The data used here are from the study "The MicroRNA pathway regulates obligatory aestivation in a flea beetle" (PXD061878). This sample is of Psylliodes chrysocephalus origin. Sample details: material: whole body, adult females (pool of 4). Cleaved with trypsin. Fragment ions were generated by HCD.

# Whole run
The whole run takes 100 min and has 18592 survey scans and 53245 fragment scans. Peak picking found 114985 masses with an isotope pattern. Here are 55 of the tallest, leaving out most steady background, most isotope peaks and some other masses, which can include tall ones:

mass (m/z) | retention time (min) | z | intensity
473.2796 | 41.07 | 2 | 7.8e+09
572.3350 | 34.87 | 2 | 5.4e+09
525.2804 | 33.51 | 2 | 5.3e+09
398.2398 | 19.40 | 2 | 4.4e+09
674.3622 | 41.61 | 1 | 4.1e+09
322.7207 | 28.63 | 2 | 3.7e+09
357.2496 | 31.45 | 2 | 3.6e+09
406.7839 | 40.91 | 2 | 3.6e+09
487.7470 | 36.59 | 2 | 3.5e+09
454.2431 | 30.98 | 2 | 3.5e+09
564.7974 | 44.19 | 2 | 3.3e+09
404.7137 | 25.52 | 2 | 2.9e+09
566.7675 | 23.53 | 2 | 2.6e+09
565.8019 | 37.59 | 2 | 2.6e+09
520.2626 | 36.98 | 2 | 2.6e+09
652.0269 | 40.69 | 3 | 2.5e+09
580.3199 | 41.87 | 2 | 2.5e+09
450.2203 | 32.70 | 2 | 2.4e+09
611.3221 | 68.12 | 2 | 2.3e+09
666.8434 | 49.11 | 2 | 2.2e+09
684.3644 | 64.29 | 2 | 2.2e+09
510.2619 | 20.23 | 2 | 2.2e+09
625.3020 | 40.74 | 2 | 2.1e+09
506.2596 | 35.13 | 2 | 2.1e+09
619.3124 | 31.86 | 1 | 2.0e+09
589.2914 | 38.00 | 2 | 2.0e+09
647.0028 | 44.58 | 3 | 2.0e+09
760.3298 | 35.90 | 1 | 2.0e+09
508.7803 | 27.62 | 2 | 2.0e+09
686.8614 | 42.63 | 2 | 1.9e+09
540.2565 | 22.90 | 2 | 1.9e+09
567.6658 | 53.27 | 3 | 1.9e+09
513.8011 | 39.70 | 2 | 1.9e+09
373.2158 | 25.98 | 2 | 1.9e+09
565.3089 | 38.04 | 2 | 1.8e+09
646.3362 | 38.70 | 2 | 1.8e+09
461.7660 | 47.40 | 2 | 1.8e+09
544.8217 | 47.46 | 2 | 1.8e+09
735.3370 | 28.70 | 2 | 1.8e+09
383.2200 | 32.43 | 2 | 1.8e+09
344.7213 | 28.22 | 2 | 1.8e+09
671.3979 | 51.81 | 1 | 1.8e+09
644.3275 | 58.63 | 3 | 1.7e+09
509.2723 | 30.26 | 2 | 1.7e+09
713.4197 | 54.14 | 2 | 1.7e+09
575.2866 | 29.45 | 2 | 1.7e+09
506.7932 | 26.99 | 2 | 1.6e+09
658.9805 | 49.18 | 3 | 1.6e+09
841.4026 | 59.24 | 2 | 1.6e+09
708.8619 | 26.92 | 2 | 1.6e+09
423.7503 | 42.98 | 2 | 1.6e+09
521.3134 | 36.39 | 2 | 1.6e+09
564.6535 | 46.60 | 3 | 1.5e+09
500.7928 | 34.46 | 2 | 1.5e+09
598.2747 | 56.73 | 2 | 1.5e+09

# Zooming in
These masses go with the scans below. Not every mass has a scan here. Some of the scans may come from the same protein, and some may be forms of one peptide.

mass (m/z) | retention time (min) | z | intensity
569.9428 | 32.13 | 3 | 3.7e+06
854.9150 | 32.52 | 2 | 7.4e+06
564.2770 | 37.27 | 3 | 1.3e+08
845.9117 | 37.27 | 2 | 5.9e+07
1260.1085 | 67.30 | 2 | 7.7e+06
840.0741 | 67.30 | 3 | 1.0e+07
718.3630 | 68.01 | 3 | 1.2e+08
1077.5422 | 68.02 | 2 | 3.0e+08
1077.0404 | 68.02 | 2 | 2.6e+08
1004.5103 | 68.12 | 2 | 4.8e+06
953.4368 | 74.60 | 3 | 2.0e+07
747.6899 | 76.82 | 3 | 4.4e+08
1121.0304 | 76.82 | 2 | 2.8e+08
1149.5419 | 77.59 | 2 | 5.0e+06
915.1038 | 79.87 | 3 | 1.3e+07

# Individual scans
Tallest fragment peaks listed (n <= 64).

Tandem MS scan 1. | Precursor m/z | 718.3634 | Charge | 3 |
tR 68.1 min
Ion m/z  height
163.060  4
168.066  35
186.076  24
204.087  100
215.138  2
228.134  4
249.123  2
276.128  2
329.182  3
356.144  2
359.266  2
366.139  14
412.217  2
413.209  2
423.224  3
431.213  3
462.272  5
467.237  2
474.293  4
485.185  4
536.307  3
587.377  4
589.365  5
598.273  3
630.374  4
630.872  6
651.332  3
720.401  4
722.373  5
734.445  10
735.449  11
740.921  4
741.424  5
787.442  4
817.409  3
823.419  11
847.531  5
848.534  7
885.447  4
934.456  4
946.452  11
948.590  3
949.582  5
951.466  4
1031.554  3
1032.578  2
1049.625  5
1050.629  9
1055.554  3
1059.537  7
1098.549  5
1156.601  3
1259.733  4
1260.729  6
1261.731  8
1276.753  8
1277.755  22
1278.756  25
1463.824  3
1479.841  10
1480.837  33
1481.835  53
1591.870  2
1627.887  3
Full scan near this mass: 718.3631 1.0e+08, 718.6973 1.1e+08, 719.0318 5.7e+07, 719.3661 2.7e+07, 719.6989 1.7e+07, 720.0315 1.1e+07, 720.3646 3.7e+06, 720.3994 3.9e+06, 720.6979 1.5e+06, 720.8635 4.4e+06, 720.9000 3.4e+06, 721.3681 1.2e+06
Putative IDs:
1. LNTTIFLDLVK, glycosylated (about 876 Da of glycan, composition uncertain), 90%
From: Uncharacterized protein (PSYICH_LOCUS2975, A0A9P0CKX7)
Peak labels:
- ox HexNAc-2H2O, 168.066
- ox HexNAc-H2O, 186.076
- ox HexNAc, 204.087
- internal TI, 215.138
- b2, 228.134
- b3, 329.182
- y3, 359.266
- ox HexHexNAc, 366.139
- b4-H2O, 412.217
- y4, 474.293
- y5, 587.377
- y6, 734.445
- y7, 847.531
- y9, 1049.625
- Y0, 1276.753
- Y1, 1479.841

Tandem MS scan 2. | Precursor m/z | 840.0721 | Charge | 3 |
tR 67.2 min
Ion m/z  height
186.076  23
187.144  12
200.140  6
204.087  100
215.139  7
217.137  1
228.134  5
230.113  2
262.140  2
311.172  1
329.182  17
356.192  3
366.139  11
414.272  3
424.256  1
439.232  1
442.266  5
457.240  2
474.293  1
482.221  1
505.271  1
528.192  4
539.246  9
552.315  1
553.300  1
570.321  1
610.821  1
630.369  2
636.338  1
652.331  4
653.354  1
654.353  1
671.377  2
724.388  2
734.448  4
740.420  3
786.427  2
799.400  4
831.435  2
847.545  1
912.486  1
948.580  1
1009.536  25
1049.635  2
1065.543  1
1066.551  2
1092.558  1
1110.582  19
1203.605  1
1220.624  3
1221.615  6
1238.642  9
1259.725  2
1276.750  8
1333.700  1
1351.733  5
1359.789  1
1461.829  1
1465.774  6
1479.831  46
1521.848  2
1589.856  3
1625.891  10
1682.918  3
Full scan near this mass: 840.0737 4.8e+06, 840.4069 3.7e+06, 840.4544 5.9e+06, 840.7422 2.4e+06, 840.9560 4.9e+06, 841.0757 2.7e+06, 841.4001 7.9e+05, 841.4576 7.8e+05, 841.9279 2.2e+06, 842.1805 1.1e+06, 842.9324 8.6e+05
Putative IDs:
1. LN[Glycan:HexNAc3Hex3Fuc1]TTIFLDLVK, 90%
From: Uncharacterized protein (PSYICH_LOCUS2975, A0A9P0CKX7)
Peak labels:
- ox HexNAc-H2O, 186.076
- internal TI-CO, 187.144
- a2, 200.140
- ox HexNAc, 204.087
- internal TI, 215.139
- b2, 228.134
- b3-H2O, 311.172
- b3, 329.182
- ox HexHexNAc, 366.139
- y4, 474.293
- ox Hex2HexNAc, 528.192
- y6, 734.448
- Y1++, 740.420
- y7, 847.545
- y8, 948.580
- y9, 1049.635
- Y0, 1276.750
- Y1, 1479.831
- Y1+Fuc, 1625.891
- Y2, 1682.918

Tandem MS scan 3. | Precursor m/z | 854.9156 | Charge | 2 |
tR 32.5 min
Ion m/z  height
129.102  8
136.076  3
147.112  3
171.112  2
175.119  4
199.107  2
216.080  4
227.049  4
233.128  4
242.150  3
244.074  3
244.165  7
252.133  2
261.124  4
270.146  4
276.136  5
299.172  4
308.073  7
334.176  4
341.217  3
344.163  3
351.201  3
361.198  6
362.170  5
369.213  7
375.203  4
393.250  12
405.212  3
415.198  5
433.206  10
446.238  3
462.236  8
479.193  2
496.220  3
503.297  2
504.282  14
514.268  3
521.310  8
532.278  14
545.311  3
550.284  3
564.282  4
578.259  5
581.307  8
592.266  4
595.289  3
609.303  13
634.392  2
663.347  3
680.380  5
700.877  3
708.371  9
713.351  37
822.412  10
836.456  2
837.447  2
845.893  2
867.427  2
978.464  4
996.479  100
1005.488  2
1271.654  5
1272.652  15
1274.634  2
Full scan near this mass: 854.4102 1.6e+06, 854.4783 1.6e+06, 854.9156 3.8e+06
Putative IDs:
1. C[Carbamidomethyl]M[Oxidation]KPAVELAVGC[Carbamidomethyl]MPK picked at isotope +2, 40%
From: Uncharacterized protein (PSYICH_LOCUS2975, A0A9P0CKX7), if the peptide is right
Peak labels:
- y1-H2O, 129.102
- y1, 147.112
- b2-CH4SO, 244.074
- y2, 244.165
- b2, 308.073
- y3, 375.203
- y5, 592.266
- y12, 1271.654
- y12 iso1, 1272.652

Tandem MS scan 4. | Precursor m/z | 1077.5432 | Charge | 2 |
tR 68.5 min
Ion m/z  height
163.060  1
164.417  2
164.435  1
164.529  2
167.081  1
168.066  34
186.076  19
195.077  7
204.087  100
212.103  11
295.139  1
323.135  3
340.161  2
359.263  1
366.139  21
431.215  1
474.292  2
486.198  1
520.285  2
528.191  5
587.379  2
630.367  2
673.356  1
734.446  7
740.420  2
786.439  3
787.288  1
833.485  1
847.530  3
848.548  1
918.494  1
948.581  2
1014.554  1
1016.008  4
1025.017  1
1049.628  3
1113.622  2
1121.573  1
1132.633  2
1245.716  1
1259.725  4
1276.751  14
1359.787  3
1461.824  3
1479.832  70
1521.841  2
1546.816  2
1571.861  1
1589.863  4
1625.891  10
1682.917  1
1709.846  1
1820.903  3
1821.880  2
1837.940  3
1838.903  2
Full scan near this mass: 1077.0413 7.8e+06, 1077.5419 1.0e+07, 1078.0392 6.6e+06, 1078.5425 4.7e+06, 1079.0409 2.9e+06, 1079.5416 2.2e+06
Putative IDs:
1. LN[Glycan:HexNAc2Hex2Fuc1]TTIFLDLVK picked at isotope +1, 90%
From: Uncharacterized protein (PSYICH_LOCUS2975, A0A9P0CKX7)
Peak labels:
- ox HexNAc-2H2O, 168.066
- ox HexNAc-H2O, 186.076
- ox HexNAc, 204.087
- y3, 359.263
- ox HexHexNAc, 366.139
- y4, 474.292
- ox Hex2HexNAc, 528.191
- y5, 587.379
- b6-NH3, 673.356
- y6, 734.446
- Y1++, 740.420
- b7-NH3, 786.439
- y7, 847.530
- b8, 918.494
- y8, 948.581
- b9-NH3, 1014.554
- y9, 1049.628
- b10-NH3, 1113.622
- Y0, 1276.751
- Y1, 1479.832
- Y1+Fuc, 1625.891
- Y2, 1682.917

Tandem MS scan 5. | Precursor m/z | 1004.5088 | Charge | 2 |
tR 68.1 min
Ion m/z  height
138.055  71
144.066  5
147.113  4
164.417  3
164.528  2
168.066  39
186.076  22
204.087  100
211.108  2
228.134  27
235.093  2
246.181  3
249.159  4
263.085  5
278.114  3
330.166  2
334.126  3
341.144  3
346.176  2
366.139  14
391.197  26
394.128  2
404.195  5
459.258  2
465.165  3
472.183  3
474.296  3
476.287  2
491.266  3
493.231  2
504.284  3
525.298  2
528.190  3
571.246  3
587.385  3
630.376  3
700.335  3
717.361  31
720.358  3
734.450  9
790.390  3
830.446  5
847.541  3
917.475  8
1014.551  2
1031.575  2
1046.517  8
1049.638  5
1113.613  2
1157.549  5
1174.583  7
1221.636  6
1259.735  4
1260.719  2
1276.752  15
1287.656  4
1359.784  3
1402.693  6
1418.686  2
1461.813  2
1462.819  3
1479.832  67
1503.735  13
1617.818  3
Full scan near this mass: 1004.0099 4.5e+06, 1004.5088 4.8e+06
Putative IDs:
1. LN[Glycan:HexNAc2Hex2]TTIFLDLVK picked at isotope +1, 90%
From: Uncharacterized protein (PSYICH_LOCUS2975, A0A9P0CKX7)
Peak labels:
- ox HexNAc fragment, 138.055
- ox HexNAc fragment, 144.066
- y1, 147.113
- ox HexNAc-2H2O, 168.066
- ox HexNAc-H2O, 186.076
- ox HexNAc, 204.087
- b2-NH3, 211.108
- b2, 228.134
- y2, 246.181
- ox HexHexNAc, 366.139
- y4, 474.296
- b5-H2O, 525.298
- ox Hex2HexNAc, 528.190
- y5, 587.385
- y6, 734.450
- y7, 847.541
- b9-NH3, 1014.551
- b9, 1031.575
- y9, 1049.638
- b10-NH3, 1113.613
- Y0, 1276.752
- Y1, 1479.832

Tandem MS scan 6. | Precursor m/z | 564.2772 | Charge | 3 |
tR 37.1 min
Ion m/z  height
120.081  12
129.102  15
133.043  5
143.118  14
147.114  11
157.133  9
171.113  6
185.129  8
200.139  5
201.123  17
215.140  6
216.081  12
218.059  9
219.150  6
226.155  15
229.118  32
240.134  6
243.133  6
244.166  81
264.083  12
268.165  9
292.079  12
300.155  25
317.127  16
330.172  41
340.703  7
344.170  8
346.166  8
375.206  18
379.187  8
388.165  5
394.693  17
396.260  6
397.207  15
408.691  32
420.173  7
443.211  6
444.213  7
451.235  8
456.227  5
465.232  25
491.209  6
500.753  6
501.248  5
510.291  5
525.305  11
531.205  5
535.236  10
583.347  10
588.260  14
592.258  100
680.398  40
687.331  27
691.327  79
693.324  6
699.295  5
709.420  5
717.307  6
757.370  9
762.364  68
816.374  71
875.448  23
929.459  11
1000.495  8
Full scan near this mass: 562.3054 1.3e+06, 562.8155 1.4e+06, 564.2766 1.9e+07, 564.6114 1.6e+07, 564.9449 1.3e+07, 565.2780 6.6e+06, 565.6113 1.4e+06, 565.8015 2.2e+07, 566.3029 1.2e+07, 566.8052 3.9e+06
Putative IDs:
1. C[Carbamidomethyl]MKPAVELAVGC[Carbamidomethyl]MPK, 99%
From: Uncharacterized protein (PSYICH_LOCUS2975, A0A9P0CKX7)
Peak labels:
- y1-H2O, 129.102
- a1, 133.043
- internal AV-CO, 143.118
- y1, 147.114
- internal LA-CO, 157.133
- internal AV, 171.113
- internal LA, 185.129
- internal VE-CO, 201.123
- internal EL-CO, 215.140
- internal GC[Carbamidomethyl], 218.059
- y2-H2O, 226.155
- internal VE, 229.118
- internal EL, 243.133
- y2, 244.166
- a2, 264.083
- internal PAV, 268.165
- b2, 292.079
- internal AVE, 300.155
- internal VGC[Carbamidomethyl], 317.127
- b6++, 344.170
- y6++, 346.166
- y3, 375.206
- internal AVGC[Carbamidomethyl], 388.165
- internal KPAV, 396.260
- internal PAVE, 397.207
- b7++, 408.691
- b3, 420.173
- b8-H2O++, 456.227
- b8++, 465.232
- b9++, 500.753
- internal PAVEL, 510.291
- y4, 535.236
- b5, 588.260
- y5, 592.258
- b6, 687.331
- y6, 691.327
- y7, 762.364
- b7, 816.374
- y8, 875.448
- b8, 929.459
- b9, 1000.495

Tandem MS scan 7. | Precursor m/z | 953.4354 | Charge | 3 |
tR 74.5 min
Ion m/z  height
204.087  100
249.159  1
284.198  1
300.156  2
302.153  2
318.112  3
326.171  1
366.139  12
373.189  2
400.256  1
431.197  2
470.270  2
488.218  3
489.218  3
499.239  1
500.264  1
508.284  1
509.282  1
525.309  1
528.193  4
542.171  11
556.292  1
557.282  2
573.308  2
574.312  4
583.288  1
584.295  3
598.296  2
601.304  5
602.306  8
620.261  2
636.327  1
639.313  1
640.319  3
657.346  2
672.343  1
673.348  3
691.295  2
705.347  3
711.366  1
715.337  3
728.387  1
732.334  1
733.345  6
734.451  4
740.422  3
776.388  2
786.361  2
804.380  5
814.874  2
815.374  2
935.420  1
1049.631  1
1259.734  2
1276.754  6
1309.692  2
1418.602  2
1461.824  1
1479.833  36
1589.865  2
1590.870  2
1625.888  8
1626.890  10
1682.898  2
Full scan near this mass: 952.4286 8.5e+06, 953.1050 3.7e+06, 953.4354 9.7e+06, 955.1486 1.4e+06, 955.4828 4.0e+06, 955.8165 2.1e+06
Putative IDs:
1. LNTTIFLDLVK with an N-glycan of about 1582 Da, composition not settled, 90%
From: Uncharacterized protein (PSYICH_LOCUS2975, A0A9P0CKX7)
Peak labels:
- ox HexNAc, 204.087
- ox HexHexNAc, 366.139
- y9++, 525.309
- ox Hex2HexNAc, 528.193
- b6-NH3, 673.348
- y6, 734.451
- Y1++, 740.422
- y9, 1049.631
- Y0, 1276.754
- Y1, 1479.833
- Y2, 1682.898

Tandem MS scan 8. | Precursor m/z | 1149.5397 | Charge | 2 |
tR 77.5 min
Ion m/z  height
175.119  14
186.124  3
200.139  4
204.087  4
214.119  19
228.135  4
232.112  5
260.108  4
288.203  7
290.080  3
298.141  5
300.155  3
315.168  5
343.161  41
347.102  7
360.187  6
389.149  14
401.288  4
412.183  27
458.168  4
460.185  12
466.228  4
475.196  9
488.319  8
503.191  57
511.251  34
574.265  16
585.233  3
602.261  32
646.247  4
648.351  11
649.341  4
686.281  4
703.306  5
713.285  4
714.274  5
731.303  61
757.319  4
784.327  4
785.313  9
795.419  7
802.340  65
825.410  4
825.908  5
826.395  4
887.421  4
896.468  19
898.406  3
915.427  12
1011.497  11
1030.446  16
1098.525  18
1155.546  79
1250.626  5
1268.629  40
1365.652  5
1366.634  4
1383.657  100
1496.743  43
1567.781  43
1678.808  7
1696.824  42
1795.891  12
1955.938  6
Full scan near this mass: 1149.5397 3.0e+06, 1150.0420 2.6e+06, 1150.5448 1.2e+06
Putative IDs:
1. [Carbamidomethyl]-VGEC[Carbamidomethyl]VEAIDLGSDTFC[Carbamidomethyl]SLIR, 65%
From: Uncharacterized protein (PSYICH_LOCUS2975, A0A9P0CKX7), if the peptide is right
Peak labels:
- y1, 175.119
- a2, 186.124
- b2, 214.119
- internal C[Carbamidomethyl]V-CO, 232.112
- internal C[Carbamidomethyl]V, 260.108
- y2, 288.203
- internal EC[Carbamidomethyl], 290.080
- internal VEA, 300.155
- a3, 315.168
- b3, 343.161
- internal GEC[Carbamidomethyl], 347.102
- internal EC[Carbamidomethyl]V, 389.149
- y3, 401.288
- internal C[Carbamidomethyl]VEA, 460.185
- a4, 475.196
- y4, 488.319
- b4, 503.191
- a5, 574.265
- b5, 602.261
- y5, 648.351
- a6, 703.306
- b6, 731.303
- b7-H2O, 784.327
- y6, 795.419
- b7, 802.340
- y7, 896.468
- b8, 915.427
- y8, 1011.497
- b9, 1030.446
- y9, 1098.525
- y10, 1155.546
- y11-H2O, 1250.626
- y11, 1268.629
- y12-H2O, 1365.652
- y12-NH3, 1366.634
- y12, 1383.657
- y13, 1496.743
- y14, 1567.781
- y15-H2O, 1678.808
- y15, 1696.824
- y16, 1795.891
- y17, 1955.938

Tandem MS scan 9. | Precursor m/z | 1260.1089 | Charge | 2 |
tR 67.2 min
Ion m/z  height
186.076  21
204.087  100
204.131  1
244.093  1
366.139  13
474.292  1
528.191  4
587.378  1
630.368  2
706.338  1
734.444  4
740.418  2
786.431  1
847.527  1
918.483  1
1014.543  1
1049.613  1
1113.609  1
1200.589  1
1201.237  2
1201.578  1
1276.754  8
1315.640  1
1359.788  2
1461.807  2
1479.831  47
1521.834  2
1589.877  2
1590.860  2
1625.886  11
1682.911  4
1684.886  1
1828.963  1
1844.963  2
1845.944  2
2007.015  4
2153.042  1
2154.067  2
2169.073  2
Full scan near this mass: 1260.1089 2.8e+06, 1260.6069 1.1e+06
Putative IDs:
1. LN[Glycan:HexNAc3Hex3Fuc1]TTIFLDLVK picked at isotope +1, 90%
From: Uncharacterized protein (PSYICH_LOCUS2975, A0A9P0CKX7)
Peak labels:
- ox HexNAc-H2O, 186.076
- ox HexNAc, 204.087
- ox HexHexNAc, 366.139
- y4, 474.292
- ox Hex2HexNAc, 528.191
- y5, 587.378
- y6, 734.444
- Y1++, 740.418
- b7-NH3, 786.431
- y7, 847.527
- b8, 918.483
- b9-NH3, 1014.543
- y9, 1049.613
- b10-NH3, 1113.609
- Y0, 1276.754
- Y1, 1479.831
- Y1+Fuc, 1625.886
- Y2, 1682.911
- Y2+Fuc, 1828.963
- Y3, 1844.963
- Y4, 2007.015
- Y5, 2169.073

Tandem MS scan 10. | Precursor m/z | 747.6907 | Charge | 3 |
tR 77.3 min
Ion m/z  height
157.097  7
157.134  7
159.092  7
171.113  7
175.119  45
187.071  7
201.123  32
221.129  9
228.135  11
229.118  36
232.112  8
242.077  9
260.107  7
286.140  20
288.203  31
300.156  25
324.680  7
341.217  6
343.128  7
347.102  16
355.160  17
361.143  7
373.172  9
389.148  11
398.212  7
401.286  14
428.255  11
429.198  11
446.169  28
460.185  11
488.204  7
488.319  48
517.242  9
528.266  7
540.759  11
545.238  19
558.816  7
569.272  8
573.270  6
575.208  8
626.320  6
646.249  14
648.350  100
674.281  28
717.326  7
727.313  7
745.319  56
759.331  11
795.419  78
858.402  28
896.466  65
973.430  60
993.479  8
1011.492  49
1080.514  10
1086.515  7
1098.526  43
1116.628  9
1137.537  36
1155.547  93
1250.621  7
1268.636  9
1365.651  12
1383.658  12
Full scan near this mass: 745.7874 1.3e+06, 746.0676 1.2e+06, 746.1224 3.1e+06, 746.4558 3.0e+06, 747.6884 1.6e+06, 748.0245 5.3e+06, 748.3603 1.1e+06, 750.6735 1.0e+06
Putative IDs:
1. VGEC[Carbamidomethyl]VEAIDLGSDTFC[Carbamidomethyl]SLIR, 99%
From: Uncharacterized protein (PSYICH_LOCUS2975, A0A9P0CKX7)
Peak labels:
- b2, 157.097
- internal LG, 171.113
- y1, 175.119
- internal GE, 187.071
- internal SL, 201.123
- internal VE, 229.118
- internal C[Carbamidomethyl]V-CO, 232.112
- internal C[Carbamidomethyl]V, 260.107
- b3, 286.140
- y2, 288.203
- internal VEA, 300.156
- y5++, 324.680
- internal GEC[Carbamidomethyl], 347.102
- internal DLGS, 373.172
- internal EC[Carbamidomethyl]V, 389.148
- y6++, 398.212
- y3, 401.286
- internal EAID, 429.198
- b4, 446.169
- internal C[Carbamidomethyl]VEA, 460.185
- y4, 488.319
- a5, 517.242
- y9-H2O++, 540.759
- b5, 545.238
- y10-H2O++, 569.272
- y5, 648.350
- b6, 674.281
- a7, 717.326
- b7-H2O, 727.313
- b7, 745.319
- y6, 795.419
- b8, 858.402
- y7, 896.466
- b9, 973.430
- y8-H2O, 993.479
- y8, 1011.492
- y9-H2O, 1080.514
- b10, 1086.515
- y9, 1098.526
- y10-H2O, 1137.537
- y10, 1155.547
- y11-H2O, 1250.621
- y11, 1268.636
- y12-H2O, 1365.651
- y12, 1383.658

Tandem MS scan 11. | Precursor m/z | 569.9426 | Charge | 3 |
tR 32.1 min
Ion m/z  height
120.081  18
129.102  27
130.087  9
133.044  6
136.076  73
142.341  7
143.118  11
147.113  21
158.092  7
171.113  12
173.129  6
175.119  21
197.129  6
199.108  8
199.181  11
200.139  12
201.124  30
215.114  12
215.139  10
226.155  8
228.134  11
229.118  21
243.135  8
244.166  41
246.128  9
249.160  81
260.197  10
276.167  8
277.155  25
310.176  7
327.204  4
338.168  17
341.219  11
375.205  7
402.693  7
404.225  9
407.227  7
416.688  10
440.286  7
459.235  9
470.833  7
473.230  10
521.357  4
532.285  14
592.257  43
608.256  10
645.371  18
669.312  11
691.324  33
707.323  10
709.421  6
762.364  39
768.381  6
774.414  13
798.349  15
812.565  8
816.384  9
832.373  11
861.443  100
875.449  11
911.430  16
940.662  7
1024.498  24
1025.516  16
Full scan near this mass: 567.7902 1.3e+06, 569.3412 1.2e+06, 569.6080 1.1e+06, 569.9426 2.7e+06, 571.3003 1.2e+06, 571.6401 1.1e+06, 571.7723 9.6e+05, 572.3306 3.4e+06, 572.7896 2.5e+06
Putative IDs:
1. C[Carbamidomethyl]M[Oxidation]KPAVELAVGC[Carbamidomethyl]MPK picked at isotope +1, 95%
From: Uncharacterized protein (PSYICH_LOCUS2975, A0A9P0CKX7)
Peak labels:
- y1-H2O, 129.102
- y1-NH3, 130.087
- a1, 133.044
- y1, 147.113
- y2-H2O, 226.155
- internal AVG, 228.134
- y2, 244.166
- internal LAVG, 341.219
- y3, 375.205
- b7++, 416.688
- b8++, 473.230
- y5, 592.257
- y6, 691.324
- y7, 762.364
- b7, 832.373
- y8, 875.449

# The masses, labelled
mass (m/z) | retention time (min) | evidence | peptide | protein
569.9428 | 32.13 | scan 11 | C[Carbamidomethyl]M[Oxidation]KPAVELAVGC[Carbamidomethyl]MPK picked at isotope +1 | Uncharacterized protein (A0A9P0CKX7)
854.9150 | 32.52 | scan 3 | C[Carbamidomethyl]M[Oxidation]KPAVELAVGC[Carbamidomethyl]MPK picked at isotope +2 (only a guess) | Uncharacterized protein (A0A9P0CKX7), if the peptide is right
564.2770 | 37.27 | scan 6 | C[Carbamidomethyl]MKPAVELAVGC[Carbamidomethyl]MPK | Uncharacterized protein (A0A9P0CKX7)
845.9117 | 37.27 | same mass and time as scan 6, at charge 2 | C[Carbamidomethyl]MKPAVELAVGC[Carbamidomethyl]MPK | Uncharacterized protein (A0A9P0CKX7)
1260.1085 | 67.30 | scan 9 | LN[Glycan:HexNAc3Hex3Fuc1]TTIFLDLVK picked at isotope +1 | Uncharacterized protein (A0A9P0CKX7)
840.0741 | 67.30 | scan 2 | LN[Glycan:HexNAc3Hex3Fuc1]TTIFLDLVK | Uncharacterized protein (A0A9P0CKX7)
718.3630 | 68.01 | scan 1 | LNTTIFLDLVK carrying about 876 Da of N-glycan of unsettled composition | Uncharacterized protein (A0A9P0CKX7)
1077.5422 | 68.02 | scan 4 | LN[Glycan:HexNAc2Hex2Fuc1]TTIFLDLVK picked at isotope +1 | Uncharacterized protein (A0A9P0CKX7)
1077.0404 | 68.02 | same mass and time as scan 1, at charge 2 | LNTTIFLDLVK, glycosylated (about 876 Da of glycan, composition uncertain) | Uncharacterized protein (A0A9P0CKX7)
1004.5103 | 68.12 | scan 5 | LN[Glycan:HexNAc2Hex2]TTIFLDLVK picked at isotope +1 | Uncharacterized protein (A0A9P0CKX7)
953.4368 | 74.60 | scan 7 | LNTTIFLDLVK, glycosylated (about 1582 Da of glycan, composition uncertain) | Uncharacterized protein (A0A9P0CKX7)
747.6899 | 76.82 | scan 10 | VGEC[Carbamidomethyl]VEAIDLGSDTFC[Carbamidomethyl]SLIR | Uncharacterized protein (A0A9P0CKX7)
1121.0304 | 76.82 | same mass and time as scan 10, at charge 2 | VGEC[Carbamidomethyl]VEAIDLGSDTFC[Carbamidomethyl]SLIR | Uncharacterized protein (A0A9P0CKX7)
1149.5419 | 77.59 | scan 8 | [Carbamidomethyl]-VGEC[Carbamidomethyl]VEAIDLGSDTFC[Carbamidomethyl]SLIR (uncertain) | Uncharacterized protein (A0A9P0CKX7), if the peptide is right
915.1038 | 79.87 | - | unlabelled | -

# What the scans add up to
- Scans 1, 2, 4, 5, 6, 7, 9, 10 and 11: 3 peptides of Uncharacterized protein (PSYICH_LOCUS2975, A0A9P0CKX7). These scans cover residues 42-52, 75-94 and 100-114 of its 231 residues. Scans 3 and 8 may belong here too.